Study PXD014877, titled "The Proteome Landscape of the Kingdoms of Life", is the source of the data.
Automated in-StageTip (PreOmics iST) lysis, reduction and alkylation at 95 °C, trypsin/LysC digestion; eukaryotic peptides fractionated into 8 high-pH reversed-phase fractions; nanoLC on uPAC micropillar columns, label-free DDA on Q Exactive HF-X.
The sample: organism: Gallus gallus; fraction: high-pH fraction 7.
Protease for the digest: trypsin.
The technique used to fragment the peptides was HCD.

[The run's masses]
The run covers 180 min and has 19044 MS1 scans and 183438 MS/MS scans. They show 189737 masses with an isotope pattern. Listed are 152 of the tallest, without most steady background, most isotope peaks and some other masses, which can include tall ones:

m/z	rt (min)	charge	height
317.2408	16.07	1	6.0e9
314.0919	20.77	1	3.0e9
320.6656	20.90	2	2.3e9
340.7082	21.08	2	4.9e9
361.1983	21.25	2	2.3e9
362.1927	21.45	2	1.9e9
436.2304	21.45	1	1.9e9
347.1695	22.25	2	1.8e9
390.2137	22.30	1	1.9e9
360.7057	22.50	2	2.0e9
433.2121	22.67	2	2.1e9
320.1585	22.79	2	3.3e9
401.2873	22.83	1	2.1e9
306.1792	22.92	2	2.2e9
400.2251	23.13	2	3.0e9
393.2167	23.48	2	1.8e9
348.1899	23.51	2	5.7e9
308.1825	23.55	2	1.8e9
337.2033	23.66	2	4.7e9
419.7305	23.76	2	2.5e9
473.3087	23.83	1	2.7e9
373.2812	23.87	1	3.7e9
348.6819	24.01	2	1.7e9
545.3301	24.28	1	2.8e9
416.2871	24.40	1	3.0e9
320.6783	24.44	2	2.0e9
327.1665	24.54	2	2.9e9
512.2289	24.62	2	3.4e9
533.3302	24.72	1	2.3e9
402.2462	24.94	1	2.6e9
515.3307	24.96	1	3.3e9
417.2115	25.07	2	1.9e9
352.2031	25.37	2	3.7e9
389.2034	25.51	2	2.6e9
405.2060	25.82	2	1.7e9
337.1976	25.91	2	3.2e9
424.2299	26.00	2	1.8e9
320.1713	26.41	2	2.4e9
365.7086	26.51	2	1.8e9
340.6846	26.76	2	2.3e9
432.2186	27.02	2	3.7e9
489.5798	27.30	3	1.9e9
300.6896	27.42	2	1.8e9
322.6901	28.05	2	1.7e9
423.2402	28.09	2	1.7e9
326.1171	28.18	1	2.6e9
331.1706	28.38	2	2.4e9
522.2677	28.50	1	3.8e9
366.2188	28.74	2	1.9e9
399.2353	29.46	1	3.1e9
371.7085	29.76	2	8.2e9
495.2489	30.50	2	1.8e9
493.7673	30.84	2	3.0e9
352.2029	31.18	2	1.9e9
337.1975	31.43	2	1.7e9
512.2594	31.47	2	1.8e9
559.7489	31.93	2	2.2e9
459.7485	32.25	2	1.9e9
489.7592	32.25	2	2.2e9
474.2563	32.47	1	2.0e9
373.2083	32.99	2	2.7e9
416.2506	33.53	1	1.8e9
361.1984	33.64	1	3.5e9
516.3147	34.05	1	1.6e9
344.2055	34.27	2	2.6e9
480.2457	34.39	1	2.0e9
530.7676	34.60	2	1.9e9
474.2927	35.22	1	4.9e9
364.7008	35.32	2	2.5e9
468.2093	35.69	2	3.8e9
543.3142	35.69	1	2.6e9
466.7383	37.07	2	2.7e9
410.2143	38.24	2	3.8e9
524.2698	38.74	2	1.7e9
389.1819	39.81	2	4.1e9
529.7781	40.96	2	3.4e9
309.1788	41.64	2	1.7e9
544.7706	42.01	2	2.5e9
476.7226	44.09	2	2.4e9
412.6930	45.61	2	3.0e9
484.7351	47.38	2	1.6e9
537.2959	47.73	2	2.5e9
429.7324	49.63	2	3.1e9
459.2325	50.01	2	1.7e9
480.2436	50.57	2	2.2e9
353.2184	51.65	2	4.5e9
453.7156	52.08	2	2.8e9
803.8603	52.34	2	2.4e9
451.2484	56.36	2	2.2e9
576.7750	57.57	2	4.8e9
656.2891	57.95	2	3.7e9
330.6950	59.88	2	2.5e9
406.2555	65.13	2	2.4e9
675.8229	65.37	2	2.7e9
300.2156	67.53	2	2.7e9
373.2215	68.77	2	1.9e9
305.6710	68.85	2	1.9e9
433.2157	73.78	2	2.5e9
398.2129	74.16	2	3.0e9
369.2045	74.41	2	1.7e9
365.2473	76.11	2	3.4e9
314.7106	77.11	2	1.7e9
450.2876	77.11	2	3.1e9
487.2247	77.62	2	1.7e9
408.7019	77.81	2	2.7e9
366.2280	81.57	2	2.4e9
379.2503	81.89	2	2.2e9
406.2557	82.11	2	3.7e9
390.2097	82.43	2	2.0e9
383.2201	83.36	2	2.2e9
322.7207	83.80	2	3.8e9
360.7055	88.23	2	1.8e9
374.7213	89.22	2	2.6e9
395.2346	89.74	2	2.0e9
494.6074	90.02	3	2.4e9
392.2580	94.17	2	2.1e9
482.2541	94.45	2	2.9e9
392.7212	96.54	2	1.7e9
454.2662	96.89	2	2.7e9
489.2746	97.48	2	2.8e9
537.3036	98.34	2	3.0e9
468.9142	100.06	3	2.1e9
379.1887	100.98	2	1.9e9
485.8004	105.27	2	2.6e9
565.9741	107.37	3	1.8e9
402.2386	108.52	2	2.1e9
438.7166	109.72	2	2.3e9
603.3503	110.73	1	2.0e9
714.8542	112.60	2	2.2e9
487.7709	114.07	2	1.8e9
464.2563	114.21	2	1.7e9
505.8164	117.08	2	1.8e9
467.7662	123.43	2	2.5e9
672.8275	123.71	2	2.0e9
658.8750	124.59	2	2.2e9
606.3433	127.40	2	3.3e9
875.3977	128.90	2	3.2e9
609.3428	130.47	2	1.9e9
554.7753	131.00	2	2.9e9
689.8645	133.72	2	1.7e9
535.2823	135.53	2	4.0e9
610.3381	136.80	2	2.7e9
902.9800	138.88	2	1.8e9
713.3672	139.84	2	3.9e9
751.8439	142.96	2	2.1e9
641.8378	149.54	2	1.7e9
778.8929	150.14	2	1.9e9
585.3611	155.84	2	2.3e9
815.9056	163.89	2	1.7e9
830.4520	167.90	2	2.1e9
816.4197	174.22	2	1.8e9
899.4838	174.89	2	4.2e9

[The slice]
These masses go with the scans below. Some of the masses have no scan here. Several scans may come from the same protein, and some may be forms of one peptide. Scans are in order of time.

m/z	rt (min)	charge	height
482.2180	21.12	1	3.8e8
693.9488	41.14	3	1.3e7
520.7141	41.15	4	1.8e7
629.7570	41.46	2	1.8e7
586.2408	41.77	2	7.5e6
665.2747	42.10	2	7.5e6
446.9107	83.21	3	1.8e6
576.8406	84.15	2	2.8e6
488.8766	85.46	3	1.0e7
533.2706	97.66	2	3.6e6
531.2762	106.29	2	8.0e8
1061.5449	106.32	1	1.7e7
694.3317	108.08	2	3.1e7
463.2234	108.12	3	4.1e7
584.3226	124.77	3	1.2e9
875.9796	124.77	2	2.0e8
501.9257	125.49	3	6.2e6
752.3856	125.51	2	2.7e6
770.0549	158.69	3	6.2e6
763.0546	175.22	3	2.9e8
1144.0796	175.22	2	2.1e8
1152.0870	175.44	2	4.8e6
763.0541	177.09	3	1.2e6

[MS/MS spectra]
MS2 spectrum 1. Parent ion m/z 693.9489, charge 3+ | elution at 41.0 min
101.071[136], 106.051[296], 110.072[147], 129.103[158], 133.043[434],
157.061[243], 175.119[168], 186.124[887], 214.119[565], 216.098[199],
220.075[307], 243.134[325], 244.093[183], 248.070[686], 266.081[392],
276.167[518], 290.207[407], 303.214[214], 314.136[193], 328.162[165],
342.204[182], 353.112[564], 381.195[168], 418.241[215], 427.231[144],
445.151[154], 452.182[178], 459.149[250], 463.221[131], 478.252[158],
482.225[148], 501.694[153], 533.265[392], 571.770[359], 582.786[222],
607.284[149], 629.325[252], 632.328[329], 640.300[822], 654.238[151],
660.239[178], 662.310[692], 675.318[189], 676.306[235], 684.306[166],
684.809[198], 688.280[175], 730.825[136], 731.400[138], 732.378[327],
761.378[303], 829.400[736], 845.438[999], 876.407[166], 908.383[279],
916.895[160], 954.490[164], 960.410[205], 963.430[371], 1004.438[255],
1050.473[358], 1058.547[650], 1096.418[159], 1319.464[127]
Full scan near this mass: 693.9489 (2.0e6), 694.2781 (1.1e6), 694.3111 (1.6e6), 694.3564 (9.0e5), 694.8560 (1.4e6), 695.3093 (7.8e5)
Fragment matches: 303.214 = y2 +RK, 418.241 = y3 +D, 533.265 = y4 +D, 662.310 = y5 +E, 761.378 = y6 +V, 381.195 = y6^2+, 876.407 = y7 +D, 963.430 = y8 +S, 482.225 = y8^2+, 1050.473 = y9 +S, 730.825 = y12^2+ +HC(+57.02)L, 916.895 = y15^2+ +QED, 960.410 = y16^2+ +S, 248.070 = b2 +C(+57.02)S, 459.149 = b7^2+, 1319.464 = b11, 660.239 = b11^2+, 129.103 = y1-H2O, 908.383 = y15-NH3^2+, 133.043 = a1, 220.075 = a2, 688.280 = prec-NH3^3+, 101.071 = Imm-Q, 110.072 = Imm-H
Call: C(+57.02)SQEDHC(+57.02)LSSDVEDDRK [99%]
From: LIM and cysteine rich domains 1 (LMCD1, E1BQR6)

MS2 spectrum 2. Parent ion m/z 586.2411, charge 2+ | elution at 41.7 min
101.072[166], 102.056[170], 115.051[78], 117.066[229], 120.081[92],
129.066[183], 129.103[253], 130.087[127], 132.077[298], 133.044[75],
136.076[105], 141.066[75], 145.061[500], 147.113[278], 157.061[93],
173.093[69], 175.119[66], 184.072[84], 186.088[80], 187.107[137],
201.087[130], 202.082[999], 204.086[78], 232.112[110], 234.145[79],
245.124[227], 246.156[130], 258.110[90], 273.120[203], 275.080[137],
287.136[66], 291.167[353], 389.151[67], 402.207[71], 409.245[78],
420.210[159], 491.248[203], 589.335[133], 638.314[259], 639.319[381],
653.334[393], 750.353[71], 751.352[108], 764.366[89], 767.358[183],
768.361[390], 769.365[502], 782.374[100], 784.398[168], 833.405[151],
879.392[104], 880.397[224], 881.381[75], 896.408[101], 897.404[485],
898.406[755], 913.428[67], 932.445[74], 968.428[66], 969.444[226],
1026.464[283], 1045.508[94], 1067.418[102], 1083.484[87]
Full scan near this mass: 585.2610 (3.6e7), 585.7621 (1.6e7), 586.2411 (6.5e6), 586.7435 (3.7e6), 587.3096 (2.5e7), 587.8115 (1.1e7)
Fragment matches: 147.113 = y1 +K, 409.245 = y3 +YV, 653.334 = y5 +PM(+15.99), 782.374 = y6 +E, 897.404 = y7 +D, 275.080 = b2 +NC(+57.02), 129.103 = y1-H2O, 130.087 = y1-NH3, 589.335 = y5-CH4SO, 764.366 = y6-H2O, 833.405 = y7-CH4SO, 879.392 = y7-H2O, 102.056 = Imm-E, 133.044 = Imm-C(cam), 136.076 = Imm-Y
Call: NC(+57.02)DEPM(+15.99)YVK [99%]
From: Small ribosomal subunit protein eS12 (RPS12, P84175)

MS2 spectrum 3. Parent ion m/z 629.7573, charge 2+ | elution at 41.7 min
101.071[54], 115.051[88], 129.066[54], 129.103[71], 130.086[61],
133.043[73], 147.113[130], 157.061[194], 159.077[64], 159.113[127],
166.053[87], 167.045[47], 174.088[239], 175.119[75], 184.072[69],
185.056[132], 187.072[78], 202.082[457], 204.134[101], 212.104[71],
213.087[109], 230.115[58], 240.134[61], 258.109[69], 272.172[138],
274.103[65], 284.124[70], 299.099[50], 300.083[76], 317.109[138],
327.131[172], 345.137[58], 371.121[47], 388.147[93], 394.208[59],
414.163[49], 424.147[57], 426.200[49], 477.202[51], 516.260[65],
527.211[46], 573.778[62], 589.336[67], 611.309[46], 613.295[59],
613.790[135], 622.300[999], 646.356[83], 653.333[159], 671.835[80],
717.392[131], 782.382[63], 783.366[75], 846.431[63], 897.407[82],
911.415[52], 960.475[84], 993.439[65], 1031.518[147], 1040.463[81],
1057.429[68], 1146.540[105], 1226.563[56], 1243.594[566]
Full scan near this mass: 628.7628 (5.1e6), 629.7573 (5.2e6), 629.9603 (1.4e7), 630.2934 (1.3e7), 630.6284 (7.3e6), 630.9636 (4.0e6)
Relative to scan 2, this peptide measures about 87.03 Da heavier. Shared peaks include scan 2's y1, y5, y6 and y7.
Fragment matches: 147.113 = y1 +K, 653.333 = y5, 782.382 = y6 +E, 897.407 = y7 +D, 1057.429 = y8 +C(+57.02), 202.082 = b2 +SN, 129.103 = y1-H2O, 130.086 = y1-NH3, 589.336 = y5-CH4SO, 993.439 = y8-CH4SO, 184.072 = b2-H2O, 185.056 = b2-NH3, 174.088 = a2, 133.043 = Imm-C(cam)
Call: SNC(+57.02)DEPM(+15.99)YVK [99%]
From: Small ribosomal subunit protein eS12 (RPS12, P84175)

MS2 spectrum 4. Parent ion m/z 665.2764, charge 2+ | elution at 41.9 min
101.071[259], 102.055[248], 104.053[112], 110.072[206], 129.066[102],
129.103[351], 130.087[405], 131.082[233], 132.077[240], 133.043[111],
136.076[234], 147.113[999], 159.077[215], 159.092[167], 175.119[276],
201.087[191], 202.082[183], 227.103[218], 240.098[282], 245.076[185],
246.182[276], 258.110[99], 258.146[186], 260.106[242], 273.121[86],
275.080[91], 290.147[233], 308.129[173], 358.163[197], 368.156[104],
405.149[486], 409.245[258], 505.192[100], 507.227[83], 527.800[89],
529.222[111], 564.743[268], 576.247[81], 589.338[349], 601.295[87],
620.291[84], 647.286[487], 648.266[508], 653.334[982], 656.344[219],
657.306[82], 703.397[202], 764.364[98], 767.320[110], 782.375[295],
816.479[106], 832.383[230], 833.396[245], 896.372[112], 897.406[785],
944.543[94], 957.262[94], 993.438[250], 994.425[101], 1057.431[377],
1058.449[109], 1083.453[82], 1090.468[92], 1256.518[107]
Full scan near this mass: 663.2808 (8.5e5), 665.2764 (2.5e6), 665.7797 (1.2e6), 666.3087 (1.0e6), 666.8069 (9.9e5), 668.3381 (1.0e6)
Relative to scan 3, the neutral mass is about 71.04 Da heavier. The peaks in common include that scan's y1, y5, y6, y7 and y8. Moved by the same mass: scan 3's b2 to 273.121 (b3 here).
Fragment matches: 147.113 = y1 +K, 246.182 = y2 +V, 409.245 = y3 +Y, 653.334 = y5 +PM(+15.99), 782.375 = y6 +E, 897.406 = y7 +D, 1057.431 = y8 +C(+57.02), 529.222 = y8^2+, 159.077 = b2 +AS, 273.121 = b3 +N, 129.103 = y1-H2O, 130.087 = y1-NH3, 589.338 = y5-CH4SO, 764.364 = y6-H2O, 993.438 = y8-CH4SO, 131.082 = a2, 507.227 = int. PM(+15.99)YV, 102.055 = Imm-E, 104.053 = Imm-M, 133.043 = Imm-C(cam), 136.076 = Imm-Y
Call: ASNC(+57.02)DEPM(+15.99)YVK [99%]
From: Small ribosomal subunit protein eS12 (RPS12, P84175)

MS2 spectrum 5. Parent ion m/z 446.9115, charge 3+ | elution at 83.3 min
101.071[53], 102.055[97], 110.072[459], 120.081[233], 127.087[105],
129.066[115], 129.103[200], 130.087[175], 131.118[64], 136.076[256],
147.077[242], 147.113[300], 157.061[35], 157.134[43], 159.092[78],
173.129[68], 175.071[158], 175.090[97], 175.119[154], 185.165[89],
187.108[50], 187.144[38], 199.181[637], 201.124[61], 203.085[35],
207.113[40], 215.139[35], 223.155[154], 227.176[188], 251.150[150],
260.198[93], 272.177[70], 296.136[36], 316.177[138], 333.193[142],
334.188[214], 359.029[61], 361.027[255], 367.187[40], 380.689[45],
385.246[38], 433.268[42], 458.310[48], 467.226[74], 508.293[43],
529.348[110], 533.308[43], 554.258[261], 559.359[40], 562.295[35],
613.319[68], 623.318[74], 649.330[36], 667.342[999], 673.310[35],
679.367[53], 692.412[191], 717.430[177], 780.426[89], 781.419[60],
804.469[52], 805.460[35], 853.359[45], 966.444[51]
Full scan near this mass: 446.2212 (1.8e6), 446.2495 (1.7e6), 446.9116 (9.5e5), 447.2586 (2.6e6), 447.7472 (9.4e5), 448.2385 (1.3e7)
Fragment matches: 147.113 = y1 +K, 260.198 = y2 +I, 187.144 = y3^2+ +L, 433.268 = y7^2+, 533.308 = y9^2+ +AE, 613.319 = y10^2+ +C(+57.02), 966.444 = b8, 129.103 = y1-H2O, 130.087 = y1-NH3, 101.071 = Imm-Q, 102.055 = Imm-E, 110.072 = Imm-H
Call: LC(+57.02)AEHQINLIK [85%]
From: Small ribosomal subunit protein eS12 (RPS12, P84175)

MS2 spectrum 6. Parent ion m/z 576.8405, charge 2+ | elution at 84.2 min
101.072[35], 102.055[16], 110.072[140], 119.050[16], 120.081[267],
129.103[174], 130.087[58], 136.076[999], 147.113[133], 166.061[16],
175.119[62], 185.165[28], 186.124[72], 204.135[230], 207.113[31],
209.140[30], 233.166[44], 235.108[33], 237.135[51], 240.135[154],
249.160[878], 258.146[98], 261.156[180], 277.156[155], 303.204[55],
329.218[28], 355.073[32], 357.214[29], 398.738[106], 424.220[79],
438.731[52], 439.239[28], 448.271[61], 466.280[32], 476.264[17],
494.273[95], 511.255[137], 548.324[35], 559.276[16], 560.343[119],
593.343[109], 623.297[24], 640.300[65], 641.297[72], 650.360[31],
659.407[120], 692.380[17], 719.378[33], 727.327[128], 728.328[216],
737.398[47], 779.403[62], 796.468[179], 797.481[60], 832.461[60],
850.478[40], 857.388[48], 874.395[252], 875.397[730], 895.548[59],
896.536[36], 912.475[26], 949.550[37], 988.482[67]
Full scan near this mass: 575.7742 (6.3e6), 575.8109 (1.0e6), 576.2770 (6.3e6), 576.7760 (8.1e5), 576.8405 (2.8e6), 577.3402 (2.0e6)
Fragment matches: 147.113 = y1 +K, 204.135 = y2 +G, 303.204 = y3 +V, 560.343 = y6 +GSI, 659.407 = y7 +V, 796.468 = y8 +H, 398.738 = y8^2+, 448.271 = y9^2+ +V, 258.146 = b3 +GSI, 357.214 = b4 +V, 494.273 = b5 +H, 593.343 = b6 +V, 650.360 = b7 +G, 737.398 = b8 +S, 850.478 = b9 +I, 949.550 = b10 +V, 129.103 = y1-H2O, 130.087 = y1-NH3, 186.124 = y2-H2O, 240.135 = b3-H2O, 476.264 = b5-H2O, 719.378 = b8-H2O, 832.461 = b9-H2O, 329.218 = a4, 466.280 = a5, 110.072 = Imm-H
Call: GSIVHVGSIVGK [99%]
From: (3R)-3-hydroxyacyl-CoA dehydrogenase (LOC121106941, A0A8V0XCB1)

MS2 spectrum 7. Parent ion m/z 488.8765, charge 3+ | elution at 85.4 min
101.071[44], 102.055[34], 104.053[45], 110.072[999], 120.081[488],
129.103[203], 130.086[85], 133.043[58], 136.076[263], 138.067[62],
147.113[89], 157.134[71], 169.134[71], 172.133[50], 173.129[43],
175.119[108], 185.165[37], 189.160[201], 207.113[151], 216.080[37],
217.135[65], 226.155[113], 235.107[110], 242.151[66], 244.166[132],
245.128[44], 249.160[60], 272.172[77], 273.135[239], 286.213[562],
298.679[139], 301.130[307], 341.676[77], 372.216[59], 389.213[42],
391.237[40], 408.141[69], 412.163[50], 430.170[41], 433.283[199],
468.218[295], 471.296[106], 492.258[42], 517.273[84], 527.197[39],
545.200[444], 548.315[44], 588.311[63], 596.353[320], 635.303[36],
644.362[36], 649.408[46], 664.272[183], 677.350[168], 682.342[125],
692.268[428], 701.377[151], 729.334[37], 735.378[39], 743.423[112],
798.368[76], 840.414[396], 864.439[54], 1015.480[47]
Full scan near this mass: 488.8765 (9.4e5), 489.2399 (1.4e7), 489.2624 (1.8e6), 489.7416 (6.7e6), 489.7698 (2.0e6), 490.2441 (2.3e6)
Fragment matches: -
Call: unidentified

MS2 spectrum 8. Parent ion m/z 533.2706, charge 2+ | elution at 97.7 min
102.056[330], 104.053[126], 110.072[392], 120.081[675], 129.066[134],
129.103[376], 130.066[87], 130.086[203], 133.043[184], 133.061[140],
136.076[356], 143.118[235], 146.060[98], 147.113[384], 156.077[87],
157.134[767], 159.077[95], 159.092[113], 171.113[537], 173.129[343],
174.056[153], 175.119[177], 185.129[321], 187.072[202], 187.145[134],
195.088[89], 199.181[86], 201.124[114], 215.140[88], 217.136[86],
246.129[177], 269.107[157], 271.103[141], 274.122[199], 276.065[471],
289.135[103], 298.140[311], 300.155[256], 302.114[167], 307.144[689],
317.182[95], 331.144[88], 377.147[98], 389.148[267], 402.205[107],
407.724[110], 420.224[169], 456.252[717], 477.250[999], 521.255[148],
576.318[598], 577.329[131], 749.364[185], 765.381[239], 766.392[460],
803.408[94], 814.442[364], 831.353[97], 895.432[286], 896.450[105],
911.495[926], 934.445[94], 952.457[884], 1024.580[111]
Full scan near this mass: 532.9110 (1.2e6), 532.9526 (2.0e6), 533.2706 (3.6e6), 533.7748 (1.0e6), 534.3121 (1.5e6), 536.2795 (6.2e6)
Fragment matches: 147.113 = y1 +K, 307.144 = y2 +C(+57.02), 420.224 = y3 +L, 477.250 = y4 +G, 576.318 = y5 +V, 766.392 = y6 +W(+3.99), 895.432 = y7 +E, 952.457 = y8 +G, 171.113 = b2 +LG, 300.155 = b3 +E, 129.103 = y1-H2O, 130.086 = y1-NH3, 289.135 = y2-H2O, 749.364 = y6-NH3, 934.445 = y8-H2O, 143.118 = a2, 331.144 = int. GLC(+57.02), 377.147 = int. GEW(+3.99), 102.056 = Imm-E, 133.043 = Imm-C(cam), 159.092 = Imm-W
Call: LGEW(+3.99)VGLC(+57.02)K [90%]
From: Small ribosomal subunit protein eS12 (RPS12, P84175)

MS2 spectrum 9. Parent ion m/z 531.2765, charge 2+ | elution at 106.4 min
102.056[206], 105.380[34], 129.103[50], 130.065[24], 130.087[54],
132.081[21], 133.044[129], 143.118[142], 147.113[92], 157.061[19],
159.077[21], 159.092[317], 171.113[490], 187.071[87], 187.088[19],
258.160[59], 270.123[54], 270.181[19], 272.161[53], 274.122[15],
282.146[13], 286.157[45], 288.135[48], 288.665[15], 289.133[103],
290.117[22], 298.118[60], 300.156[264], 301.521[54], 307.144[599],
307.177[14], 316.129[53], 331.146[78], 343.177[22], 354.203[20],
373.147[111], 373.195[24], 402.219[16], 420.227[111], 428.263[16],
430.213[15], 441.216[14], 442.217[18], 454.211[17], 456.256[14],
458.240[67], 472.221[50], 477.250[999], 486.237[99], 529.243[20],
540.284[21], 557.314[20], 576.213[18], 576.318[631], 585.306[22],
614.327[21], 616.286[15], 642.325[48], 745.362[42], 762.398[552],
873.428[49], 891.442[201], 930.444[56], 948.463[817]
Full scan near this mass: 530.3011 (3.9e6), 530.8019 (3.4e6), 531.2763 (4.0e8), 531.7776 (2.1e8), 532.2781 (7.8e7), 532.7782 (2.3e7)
Relative to scan 8, this peptide measures about 3.99 Da lighter. The peaks in common include scan 8's b2, b3, y1, y2, y3, y4 and y5. Moved by the same mass: that scan's y6 to 762.398, y7 to 891.442, y8 to 948.463.
Fragment matches: 147.113 = y1 +K, 307.144 = y2 +C(+57.02), 420.227 = y3 +L, 477.250 = y4 +G, 576.318 = y5 +V, 288.665 = y5^2+, 762.398 = y6 +W, 891.442 = y7 +E, 948.463 = y8 +G, 171.113 = b2 +LG, 300.156 = b3 +E, 486.237 = b4 +W, 585.306 = b5 +V, 642.325 = b6 +G, 129.103 = y1-H2O, 130.087 = y1-NH3, 289.133 = y2-H2O, 290.117 = y2-NH3, 402.219 = y3-H2O, 873.428 = y7-H2O, 930.444 = y8-H2O, 282.146 = b3-H2O, 143.118 = a2, 272.161 = a3, 458.240 = a4, 614.327 = a6, 159.077 = int. GE-CO, 187.071 = int. GE, 258.160 = int. WV-CO, 270.181 = int. VGL, 274.122 = int. LC(+57.02), 286.157 = int. WV, 288.135 = int. EW-CO, 298.118 = int. EW-H2O, 316.129 = int. EW, 331.146 = int. GLC(+57.02), 343.177 = int. WVG, 430.213 = int. VGLC(+57.02), 472.221 = int. GEWV, 102.056 = Imm-E, 133.044 = Imm-C(cam), 159.092 = Imm-W
Call: LGEWVGLC(+57.02)K [99%]
From: Small ribosomal subunit protein eS12 (RPS12, P84175)

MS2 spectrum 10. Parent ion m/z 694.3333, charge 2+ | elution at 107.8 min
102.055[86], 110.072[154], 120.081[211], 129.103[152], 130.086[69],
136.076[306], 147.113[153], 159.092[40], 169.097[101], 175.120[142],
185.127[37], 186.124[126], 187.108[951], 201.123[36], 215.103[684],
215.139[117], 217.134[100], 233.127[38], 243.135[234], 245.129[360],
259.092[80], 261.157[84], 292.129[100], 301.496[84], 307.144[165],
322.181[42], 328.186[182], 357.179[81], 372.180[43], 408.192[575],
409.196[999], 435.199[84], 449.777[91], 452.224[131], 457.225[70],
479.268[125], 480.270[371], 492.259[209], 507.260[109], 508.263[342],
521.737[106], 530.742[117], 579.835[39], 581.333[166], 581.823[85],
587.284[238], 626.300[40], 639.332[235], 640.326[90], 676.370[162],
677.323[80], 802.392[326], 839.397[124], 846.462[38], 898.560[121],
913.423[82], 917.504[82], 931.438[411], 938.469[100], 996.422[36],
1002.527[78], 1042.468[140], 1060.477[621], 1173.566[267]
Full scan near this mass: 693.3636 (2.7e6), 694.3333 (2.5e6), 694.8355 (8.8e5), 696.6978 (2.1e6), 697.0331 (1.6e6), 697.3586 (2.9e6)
Fragment matches: 147.113 = y1 +K, 307.144 = y2 +C(+57.02), 492.259 = y3 +K(+57.02), 639.332 = y4 +F, 802.392 = y5 +Y, 931.438 = y6 +E, 1060.477 = y7 +E, 530.742 = y7^2+, 1173.566 = y8 +I, 587.284 = y8^2+, 215.103 = b2 +DV, 328.186 = b3 +I, 457.225 = b4 +E, 129.103 = y1-H2O, 130.086 = y1-NH3, 913.423 = y6-H2O, 1042.468 = y7-H2O, 521.737 = y7-H2O^2+, 187.108 = a2, 215.139 = int. IE-CO, 243.135 = int. IE, 259.092 = int. EE, 372.180 = int. IEE, 102.055 = Imm-E, 120.081 = Imm-F, 136.076 = Imm-Y
Call: DVIEEYFK(+57.02)C(+57.02)K [90%]
From: Small ribosomal subunit protein eS12 (RPS12, P84175)

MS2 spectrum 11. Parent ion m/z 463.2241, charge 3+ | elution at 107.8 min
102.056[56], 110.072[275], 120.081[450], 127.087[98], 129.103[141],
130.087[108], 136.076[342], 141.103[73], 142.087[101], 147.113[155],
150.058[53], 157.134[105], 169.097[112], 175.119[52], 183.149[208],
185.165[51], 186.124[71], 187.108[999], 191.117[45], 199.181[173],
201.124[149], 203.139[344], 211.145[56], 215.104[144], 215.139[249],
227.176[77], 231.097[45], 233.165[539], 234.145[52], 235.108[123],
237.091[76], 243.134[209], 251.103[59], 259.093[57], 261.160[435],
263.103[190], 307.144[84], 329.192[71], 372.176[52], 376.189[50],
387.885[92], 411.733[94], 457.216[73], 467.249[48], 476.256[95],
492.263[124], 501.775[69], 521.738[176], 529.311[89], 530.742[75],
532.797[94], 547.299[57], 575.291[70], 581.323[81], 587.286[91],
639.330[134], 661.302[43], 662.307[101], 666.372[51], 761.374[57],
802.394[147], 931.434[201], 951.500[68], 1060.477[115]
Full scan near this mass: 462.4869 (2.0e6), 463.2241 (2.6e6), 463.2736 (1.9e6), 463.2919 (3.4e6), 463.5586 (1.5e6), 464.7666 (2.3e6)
Same neutral mass as scan 10, in a different charge state and at about the same time. The peaks in common include that scan's y2, y3, y4, y5, y6, y7, y7^2+ and y8^2+.
Fragment matches: 147.113 = y1 +K, 307.144 = y2 +C(+57.02), 492.263 = y3 +K(+57.02), 639.330 = y4 +F, 802.394 = y5 +Y, 931.434 = y6 +E, 1060.477 = y7 +E, 530.742 = y7^2+, 587.286 = y8^2+ +I, 215.104 = b2 +DV, 129.103 = y1-H2O, 130.087 = y1-NH3, 521.738 = y7-H2O^2+, 187.108 = a2, 457.216 = prec-H2O^3+, 372.176 = int. IEE, 102.056 = Imm-E, 120.081 = Imm-F, 136.076 = Imm-Y
Call: DVIEEYFK(+57.02)C(+57.02)K [90%]
From: Small ribosomal subunit protein eS12 (RPS12, P84175)

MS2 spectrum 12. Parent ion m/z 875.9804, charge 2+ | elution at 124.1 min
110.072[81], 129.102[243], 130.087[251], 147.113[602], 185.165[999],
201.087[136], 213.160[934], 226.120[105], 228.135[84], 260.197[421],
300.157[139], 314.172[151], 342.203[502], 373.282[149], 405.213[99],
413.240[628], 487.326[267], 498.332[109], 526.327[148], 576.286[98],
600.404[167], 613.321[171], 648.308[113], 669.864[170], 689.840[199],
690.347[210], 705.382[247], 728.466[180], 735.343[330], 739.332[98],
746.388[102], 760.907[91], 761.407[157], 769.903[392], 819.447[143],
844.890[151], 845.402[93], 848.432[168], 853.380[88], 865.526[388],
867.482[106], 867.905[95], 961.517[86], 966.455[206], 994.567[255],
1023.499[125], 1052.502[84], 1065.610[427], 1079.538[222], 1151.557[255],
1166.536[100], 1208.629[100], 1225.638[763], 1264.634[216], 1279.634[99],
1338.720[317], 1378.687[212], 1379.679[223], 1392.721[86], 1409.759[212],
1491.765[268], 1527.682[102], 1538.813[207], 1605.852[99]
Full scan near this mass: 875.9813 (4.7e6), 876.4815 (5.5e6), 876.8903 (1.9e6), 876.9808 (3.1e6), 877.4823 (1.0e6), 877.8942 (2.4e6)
Relative to scan 5, the neutral mass is about 412.23 Da heavier. Recurring here: scan 5's y1, y2 and y10^2+. Shifted by that mass: that scan's b8 to 1378.687 (b12 here).
Fragment matches: 147.113 = y1 +K, 260.197 = y2 +I, 373.282 = y3 +L, 487.326 = y4 +N, 600.404 = y5 +I, 728.466 = y6 +Q, 865.526 = y7 +H, 994.567 = y8 +E, 1065.610 = y9 +A, 1225.638 = y10 +C(+57.02), 613.321 = y10^2+, 1338.720 = y11 +L, 669.864 = y11^2+, 1409.759 = y12 +A, 705.382 = y12^2+, 1538.813 = y13 +E, 769.903 = y13^2+, 819.447 = y14^2+ +V, 213.160 = b2 +LV, 342.203 = b3 +E, 413.240 = b4 +A, 526.327 = b5 +L, 1023.499 = b9, 1151.557 = b10 +Q, 576.286 = b10^2+, 1264.634 = b11 +I, 1378.687 = b12 +N, 689.840 = b12^2+, 1491.765 = b13 +L, 746.388 = b13^2+, 129.102 = y1-H2O, 130.087 = y1-NH3, 1208.629 = y10-NH3, 1392.721 = y12-NH3, 760.907 = y13-H2O^2+, 185.165 = a2, 498.332 = a5, 867.482 = prec-NH3^2+, 201.087 = int. EA, 228.135 = int. IN, 300.157 = int. VEA, 314.172 = int. EAL, 110.072 = Imm-H, 690.347 = b12^2+ M+1, 761.407 = y13-H2O^2+ M+1, 1379.679 = b12 M+1
Call: LVEALC(+57.02)AEHQINLIK [99%]
From: Small ribosomal subunit protein eS12 (RPS12, P84175)

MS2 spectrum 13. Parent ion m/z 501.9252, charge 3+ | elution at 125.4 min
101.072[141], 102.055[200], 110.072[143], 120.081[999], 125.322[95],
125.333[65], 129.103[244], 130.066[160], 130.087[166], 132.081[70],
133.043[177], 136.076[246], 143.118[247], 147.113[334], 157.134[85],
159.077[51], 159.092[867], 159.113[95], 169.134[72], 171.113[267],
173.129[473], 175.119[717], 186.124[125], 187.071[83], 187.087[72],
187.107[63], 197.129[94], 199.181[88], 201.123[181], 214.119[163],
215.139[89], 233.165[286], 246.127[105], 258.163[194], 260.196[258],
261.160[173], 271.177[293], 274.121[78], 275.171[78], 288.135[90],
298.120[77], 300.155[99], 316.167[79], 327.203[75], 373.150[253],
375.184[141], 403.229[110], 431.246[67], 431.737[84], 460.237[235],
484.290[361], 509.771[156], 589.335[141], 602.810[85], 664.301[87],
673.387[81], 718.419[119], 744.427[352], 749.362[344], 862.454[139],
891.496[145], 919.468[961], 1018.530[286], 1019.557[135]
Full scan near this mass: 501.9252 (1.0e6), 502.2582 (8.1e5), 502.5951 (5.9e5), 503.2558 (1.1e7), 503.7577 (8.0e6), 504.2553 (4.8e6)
Compared with scan 9, this peptide measures about 442.22 Da heavier. The peaks in common include scan 9's b2 and b3. Shifted by that mass: that scan's y1 to 589.335 (y4 here), y2 to 749.362 (y5 here), y3 to 862.454 (y6 here), y4 to 919.468 (y7 here), y5 to 1018.530 (y8 here).
Fragment matches: 175.119 = y1 +R, 403.229 = y3 +ID, 589.335 = y4 +K(+58.01), 749.362 = y5 +C(+57.02), 375.184 = y5^2+, 862.454 = y6 +L, 919.468 = y7 +G, 460.237 = y7^2+, 1018.530 = y8 +V, 509.771 = y8^2+, 602.810 = y9^2+ +W, 171.113 = b2 +LG, 300.155 = b3 +E, 143.118 = a2, 373.150 = int. GEW, 102.055 = Imm-E, 133.043 = Imm-C(cam), 159.092 = Imm-W
Call: LGEWVGLC(+57.02)K(+58.01)IDR [75%]
From: Small ribosomal subunit protein eS12 (RPS12, P84175), if the peptide is right

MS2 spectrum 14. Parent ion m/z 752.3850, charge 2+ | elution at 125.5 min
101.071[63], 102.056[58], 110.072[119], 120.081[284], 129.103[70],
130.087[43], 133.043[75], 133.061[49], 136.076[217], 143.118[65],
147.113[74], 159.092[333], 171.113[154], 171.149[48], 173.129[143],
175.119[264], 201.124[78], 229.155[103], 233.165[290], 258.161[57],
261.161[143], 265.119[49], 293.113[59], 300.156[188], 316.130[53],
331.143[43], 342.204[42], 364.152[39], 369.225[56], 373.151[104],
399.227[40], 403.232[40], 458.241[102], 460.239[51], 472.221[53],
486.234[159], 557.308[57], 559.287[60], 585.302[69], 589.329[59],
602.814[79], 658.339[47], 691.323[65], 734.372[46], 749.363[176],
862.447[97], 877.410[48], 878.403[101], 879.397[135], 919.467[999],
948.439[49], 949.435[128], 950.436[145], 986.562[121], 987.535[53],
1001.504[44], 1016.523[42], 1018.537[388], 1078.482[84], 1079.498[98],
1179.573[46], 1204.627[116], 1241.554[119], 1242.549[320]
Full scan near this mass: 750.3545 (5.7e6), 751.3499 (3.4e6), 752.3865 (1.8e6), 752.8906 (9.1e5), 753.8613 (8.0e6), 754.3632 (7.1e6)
Against scan 9, the neutral mass is about 442.22 Da heavier. The peaks in common include scan 9's b2, b3, b4 and b5. Moved by the same mass: scan 9's y1 to 589.329 (y4 here), y2 to 749.363 (y5 here), y3 to 862.447 (y6 here), y4 to 919.467 (y7 here), y5 to 1018.537 (y8 here).
Fragment matches: 175.119 = y1 +R, 403.232 = y3 +ID, 589.329 = y4 +K(+58.01), 749.363 = y5 +C(+57.02), 862.447 = y6 +L, 919.467 = y7 +G, 460.239 = y7^2+, 1018.537 = y8 +V, 1204.627 = y9 +W, 602.814 = y9^2+, 171.113 = b2 +LG, 300.156 = b3 +E, 486.234 = b4 +W, 585.302 = b5 +V, 1001.504 = y8-NH3, 143.118 = a2, 458.241 = a4, 557.308 = a5, 316.130 = int. EW, 331.143 = int. GLC(+57.02), 373.151 = int. GEW, 472.221 = int. GEWV, 102.056 = Imm-E, 133.043 = Imm-C(cam), 159.092 = Imm-W
Call: LGEWVGLC(+57.02)K(+58.01)IDR [75%]
From: Small ribosomal subunit protein eS12 (RPS12, P84175), if the peptide is right

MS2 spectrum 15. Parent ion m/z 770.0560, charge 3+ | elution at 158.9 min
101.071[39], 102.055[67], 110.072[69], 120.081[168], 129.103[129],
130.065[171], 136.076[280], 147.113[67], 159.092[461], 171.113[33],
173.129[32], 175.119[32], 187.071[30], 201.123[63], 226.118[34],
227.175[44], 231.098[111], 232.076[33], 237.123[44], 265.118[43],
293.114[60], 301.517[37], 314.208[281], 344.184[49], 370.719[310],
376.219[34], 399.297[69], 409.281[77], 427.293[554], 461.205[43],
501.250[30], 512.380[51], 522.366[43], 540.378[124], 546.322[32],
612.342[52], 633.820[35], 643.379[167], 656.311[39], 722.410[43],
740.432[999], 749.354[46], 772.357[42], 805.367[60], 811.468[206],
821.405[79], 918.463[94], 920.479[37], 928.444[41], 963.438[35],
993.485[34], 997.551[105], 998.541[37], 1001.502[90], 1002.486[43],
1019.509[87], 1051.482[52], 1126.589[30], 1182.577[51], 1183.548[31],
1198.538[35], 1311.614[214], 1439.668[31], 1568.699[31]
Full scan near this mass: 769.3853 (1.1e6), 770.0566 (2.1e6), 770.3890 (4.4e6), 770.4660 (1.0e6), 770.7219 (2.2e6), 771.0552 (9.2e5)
Fragment matches: 147.113 = y1 +K, 376.219 = y3 +TQ, 546.322 = y5 +GL, 643.379 = y6 +P, 740.432 = y7 +P, 370.719 = y7^2+, 811.468 = y8 +A, 997.551 = y9 +W, 1126.589 = y10 +E, 805.367 = b7, 918.463 = b8 +I, 1019.509 = b9 +T, 1182.577 = b10 +Y, 1311.614 = b11 +E, 656.311 = b11^2+, 749.354 = b12^2+ +W, 129.103 = y1-H2O, 226.118 = b2-H2O, 1001.502 = b9-H2O, 1002.486 = b9-NH3, 501.250 = b9-H2O^2+, 171.113 = int. GL, 237.123 = int. TY-CO, 265.118 = int. TY, 293.114 = int. YE, 461.205 = int. DPTF, 101.071 = Imm-Q, 102.055 = Imm-E, 120.081 = Imm-F, 136.076 = Imm-Y, 159.092 = Imm-W
Call: KDPTFDTITYEWAPPGLTQK [99%]
From: LIM and cysteine rich domains 1 (LMCD1, E1BQR6)

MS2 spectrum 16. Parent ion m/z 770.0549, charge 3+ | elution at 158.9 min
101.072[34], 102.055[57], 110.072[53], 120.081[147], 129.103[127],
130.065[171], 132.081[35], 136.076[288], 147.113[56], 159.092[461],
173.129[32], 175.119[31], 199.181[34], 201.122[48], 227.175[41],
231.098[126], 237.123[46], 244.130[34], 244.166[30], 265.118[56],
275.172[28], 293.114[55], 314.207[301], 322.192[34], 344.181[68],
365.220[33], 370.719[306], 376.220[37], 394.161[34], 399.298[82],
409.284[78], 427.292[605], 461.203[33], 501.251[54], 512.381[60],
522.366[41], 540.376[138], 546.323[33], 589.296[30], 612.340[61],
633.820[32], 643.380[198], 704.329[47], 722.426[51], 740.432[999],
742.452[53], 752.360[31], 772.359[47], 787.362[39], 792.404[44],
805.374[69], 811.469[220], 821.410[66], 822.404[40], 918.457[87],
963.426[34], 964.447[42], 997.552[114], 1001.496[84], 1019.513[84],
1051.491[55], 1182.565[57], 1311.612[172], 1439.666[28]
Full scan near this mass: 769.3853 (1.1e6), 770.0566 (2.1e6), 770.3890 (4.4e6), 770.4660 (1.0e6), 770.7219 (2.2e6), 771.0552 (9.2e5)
The same precursor as scan 15 and at about the same time. The peaks in common include scan 15's y1, y3, y5, y6, y7, y7^2+, y8 and y9.
Fragment matches: 147.113 = y1 +K, 275.172 = y2 +Q, 376.220 = y3 +T, 546.323 = y5 +GL, 643.380 = y6 +P, 322.192 = y6^2+, 740.432 = y7 +P, 370.719 = y7^2+, 811.469 = y8 +A, 997.552 = y9 +W, 244.130 = b2 +KD, 589.296 = b5 +PTF, 704.329 = b6 +D, 805.374 = b7 +T, 918.457 = b8 +I, 1019.513 = b9 +T, 1182.565 = b10 +Y, 1311.612 = b11 +E, 129.103 = y1-H2O, 722.426 = y7-H2O, 787.362 = b7-H2O, 1001.496 = b9-H2O, 501.251 = b9-H2O^2+, 237.123 = int. TY-CO, 265.118 = int. TY, 293.114 = int. YE, 365.220 = int. PPGL, 394.161 = int. TYE, 461.203 = int. DPTF, 101.072 = Imm-Q, 102.055 = Imm-E, 120.081 = Imm-F, 136.076 = Imm-Y, 159.092 = Imm-W
Call: KDPTFDTITYEWAPPGLTQK [99%]
From: LIM and cysteine rich domains 1 (LMCD1, E1BQR6)

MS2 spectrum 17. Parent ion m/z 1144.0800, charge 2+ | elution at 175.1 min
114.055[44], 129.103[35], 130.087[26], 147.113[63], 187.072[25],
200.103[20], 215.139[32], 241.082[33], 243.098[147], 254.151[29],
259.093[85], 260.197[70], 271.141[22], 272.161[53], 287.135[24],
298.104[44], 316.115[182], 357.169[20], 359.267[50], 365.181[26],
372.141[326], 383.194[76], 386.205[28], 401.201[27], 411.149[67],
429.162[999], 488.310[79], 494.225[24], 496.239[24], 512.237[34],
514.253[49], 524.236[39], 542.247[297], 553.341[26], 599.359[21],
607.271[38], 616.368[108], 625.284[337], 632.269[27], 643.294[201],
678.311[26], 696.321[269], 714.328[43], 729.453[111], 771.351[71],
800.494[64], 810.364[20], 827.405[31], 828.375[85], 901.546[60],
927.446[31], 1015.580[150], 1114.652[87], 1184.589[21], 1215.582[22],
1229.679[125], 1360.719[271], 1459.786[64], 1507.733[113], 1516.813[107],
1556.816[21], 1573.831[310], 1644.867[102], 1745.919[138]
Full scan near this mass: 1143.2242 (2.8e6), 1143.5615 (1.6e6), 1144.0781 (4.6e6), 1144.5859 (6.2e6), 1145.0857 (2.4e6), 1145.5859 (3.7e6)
Fragment matches: 147.113 = y1 +K, 260.197 = y2 +L, 359.267 = y3 +V, 488.310 = y4 +E, 616.368 = y5 +Q, 729.453 = y6 +L, 800.494 = y7 +A, 901.546 = y8 +T, 1015.580 = y9 +N, 1114.652 = y10 +V, 1229.679 = y11 +D, 1360.719 = y12 +M, 1459.786 = y13 +V, 1516.813 = y14 +G, 1573.831 = y15 +G, 1644.867 = y16 +A, 1745.919 = y17 +T, 114.055 = b1 +(+42.01)-A, 243.098 = b2 +E, 372.141 = b3 +E, 429.162 = b4 +G, 542.247 = b5 +I, 643.294 = b6 +T, 714.328 = b7 +A, 771.351 = b8 +G, 828.375 = b9 +G, 927.446 = b10 +V, 129.103 = y1-H2O, 130.087 = y1-NH3, 1556.816 = y15-NH3, 411.149 = b4-H2O, 524.236 = b5-H2O, 625.284 = b6-H2O, 696.321 = b7-H2O, 810.364 = b9-H2O, 514.253 = a5, 187.072 = int. EG, 215.139 = int. IT, 241.082 = int. EE-H2O, 254.151 = int. GIT-H2O, 259.093 = int. EE, 272.161 = int. GIT, 287.135 = int. NTA, 298.104 = int. EEG-H2O, 316.115 = int. EEG, 386.205 = int. VNTA
Call: (+42.01)-AEEGITAGGVMDVNTALQEVLK [99%]
From: Small ribosomal subunit protein eS12 (RPS12, P84175)

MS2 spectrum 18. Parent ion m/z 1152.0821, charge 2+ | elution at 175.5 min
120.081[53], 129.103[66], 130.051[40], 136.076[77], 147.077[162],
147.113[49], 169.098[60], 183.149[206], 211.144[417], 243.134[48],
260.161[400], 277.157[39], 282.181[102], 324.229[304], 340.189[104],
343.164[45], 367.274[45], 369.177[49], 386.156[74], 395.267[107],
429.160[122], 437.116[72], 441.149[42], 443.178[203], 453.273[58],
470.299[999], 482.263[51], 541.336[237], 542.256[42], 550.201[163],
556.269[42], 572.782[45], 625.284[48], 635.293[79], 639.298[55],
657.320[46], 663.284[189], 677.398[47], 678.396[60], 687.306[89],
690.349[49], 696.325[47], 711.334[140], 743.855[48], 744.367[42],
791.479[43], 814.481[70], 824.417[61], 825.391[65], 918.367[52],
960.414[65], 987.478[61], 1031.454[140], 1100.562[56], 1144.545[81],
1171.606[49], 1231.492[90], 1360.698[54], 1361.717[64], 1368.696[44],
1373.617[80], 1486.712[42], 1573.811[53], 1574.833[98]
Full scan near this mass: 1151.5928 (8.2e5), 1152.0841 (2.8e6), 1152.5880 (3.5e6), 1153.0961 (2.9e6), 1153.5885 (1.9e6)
Compared with scan 17, this peptide measures about 16.00 Da heavier. Recurring here: scan 17's b4, b5 and y1.
Fragment matches: 147.113 = y1 +K, 429.160 = b4, 542.256 = b5 +I, 129.103 = y1-H2O, 470.299 = y4-H2O, 625.284 = b6-H2O, 696.325 = b7-H2O
Call: (+42.01)-AEEGITAGGVM(+15.99)DVNTALQEVLK [60%]
From: Small ribosomal subunit protein eS12 (RPS12, P84175), if the peptide is right

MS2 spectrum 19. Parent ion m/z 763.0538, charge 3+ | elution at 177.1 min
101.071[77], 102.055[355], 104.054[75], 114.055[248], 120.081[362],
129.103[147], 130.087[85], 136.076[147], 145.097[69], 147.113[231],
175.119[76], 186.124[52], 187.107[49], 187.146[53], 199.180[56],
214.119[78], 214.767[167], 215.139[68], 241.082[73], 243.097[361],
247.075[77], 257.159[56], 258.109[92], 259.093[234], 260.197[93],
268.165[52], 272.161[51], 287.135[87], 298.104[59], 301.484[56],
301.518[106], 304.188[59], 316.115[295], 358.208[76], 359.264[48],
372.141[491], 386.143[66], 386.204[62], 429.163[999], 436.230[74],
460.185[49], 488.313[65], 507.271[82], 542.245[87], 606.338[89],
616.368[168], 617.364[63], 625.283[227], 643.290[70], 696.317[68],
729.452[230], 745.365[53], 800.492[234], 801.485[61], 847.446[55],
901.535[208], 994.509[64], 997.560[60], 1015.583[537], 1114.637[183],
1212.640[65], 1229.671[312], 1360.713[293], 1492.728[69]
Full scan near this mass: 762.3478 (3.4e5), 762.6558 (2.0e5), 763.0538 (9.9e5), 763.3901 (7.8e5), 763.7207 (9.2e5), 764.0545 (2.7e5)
The same neutral mass as scan 17, at another charge, but 2 min later. Recurring here: scan 17's y5, y6, y7, y8, y9, y10, y11 and y12.
Fragment matches: 147.113 = y1 +K, 260.197 = y2 +L, 359.264 = y3 +V, 488.313 = y4 +E, 616.368 = y5 +Q, 729.452 = y6 +L, 800.492 = y7 +A, 901.535 = y8 +T, 1015.583 = y9 +N, 1114.637 = y10 +V, 1229.671 = y11 +D, 1360.713 = y12 +M, 114.055 = b1 +(+42.01)-A, 243.097 = b2 +E, 372.141 = b3 +E, 429.163 = b4 +G, 542.245 = b5 +I, 643.290 = b6 +T, 129.103 = y1-H2O, 130.087 = y1-NH3, 997.560 = y9-H2O, 1212.640 = y11-NH3, 606.338 = y11-H2O^2+, 625.283 = b6-H2O, 696.317 = b7-H2O, 186.124 = int. VN-CO, 187.146 = int. IT-CO, 214.119 = int. VN, 215.139 = int. IT, 241.082 = int. EE-H2O, 247.075 = int. MD, 258.109 = int. QE, 259.093 = int. EE, 272.161 = int. GIT, 287.135 = int. NTA, 298.104 = int. EEG-H2O, 316.115 = int. EEG, 386.204 = int. VNTA, 460.185 = int. MDVN, 101.071 = Imm-Q, 102.055 = Imm-E, 104.054 = Imm-M
Call: (+42.01)-AEEGITAGGVMDVNTALQEVLK [99%]
From: Small ribosomal subunit protein eS12 (RPS12, P84175)

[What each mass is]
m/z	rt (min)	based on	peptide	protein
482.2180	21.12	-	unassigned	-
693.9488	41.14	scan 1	C(+57.02)SQEDHC(+57.02)LSSDVEDDRK	LMCD1
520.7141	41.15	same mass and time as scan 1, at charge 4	C(+57.02)SQEDHC(+57.02)LSSDVEDDRK	LMCD1
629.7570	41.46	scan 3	SNC(+57.02)DEPM(+15.99)YVK	RPS12
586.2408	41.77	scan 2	NC(+57.02)DEPM(+15.99)YVK	RPS12
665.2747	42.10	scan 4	ASNC(+57.02)DEPM(+15.99)YVK	RPS12
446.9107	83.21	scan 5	LC(+57.02)AEHQINLIK	RPS12
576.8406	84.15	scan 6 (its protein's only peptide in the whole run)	GSIVHVGSIVGK	(3R)-3-hydroxyacyl-CoA dehydrogenase (A0A8V0XCB1) (rests on one peptide)
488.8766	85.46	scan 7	unassigned	-
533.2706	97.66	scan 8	LGEW(+3.99)VGLC(+57.02)K	RPS12
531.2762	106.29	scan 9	LGEWVGLC(+57.02)K	RPS12
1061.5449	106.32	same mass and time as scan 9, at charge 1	LGEWVGLC(+57.02)K	RPS12
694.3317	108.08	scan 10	DVIEEYFK(+57.02)C(+57.02)K	RPS12
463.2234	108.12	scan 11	DVIEEYFK(+57.02)C(+57.02)K	RPS12
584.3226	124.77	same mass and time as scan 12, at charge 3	LVEALC(+57.02)AEHQINLIK	RPS12
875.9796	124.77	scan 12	LVEALC(+57.02)AEHQINLIK	RPS12
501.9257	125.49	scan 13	LGEWVGLC(+57.02)K(+58.01)IDR (uncertain)	RPS12, if the peptide is right
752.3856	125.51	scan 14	LGEWVGLC(+57.02)K(+58.01)IDR (uncertain)	RPS12, if the peptide is right
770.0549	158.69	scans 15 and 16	KDPTFDTITYEWAPPGLTQK	LMCD1
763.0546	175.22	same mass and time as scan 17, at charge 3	(+42.01)-AEEGITAGGVMDVNTALQEVLK	RPS12
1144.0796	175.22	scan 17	(+42.01)-AEEGITAGGVMDVNTALQEVLK	RPS12
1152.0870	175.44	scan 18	(+42.01)-AEEGITAGGVM(+15.99)DVNTALQEVLK (uncertain)	RPS12, if the peptide is right
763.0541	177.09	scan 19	(+42.01)-AEEGITAGGVMDVNTALQEVLK	RPS12

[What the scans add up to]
- Scans 1, 15 and 16: 2 peptides of LIM and cysteine rich domains 1 (LMCD1, E1BQR6). These scans cover residues 47-63 and 104-123 of its 360 residues.
- Scans 2, 3, 4, 5, 8, 9, 10, 11, 12, 17 and 19: 8 peptides of Small ribosomal subunit protein eS12 (RPS12, P84175). These scans cover residues 2-23, 53-78, 85-93 and 122-131 of its 132 residues. Scans 13, 14 and 18 may belong here too.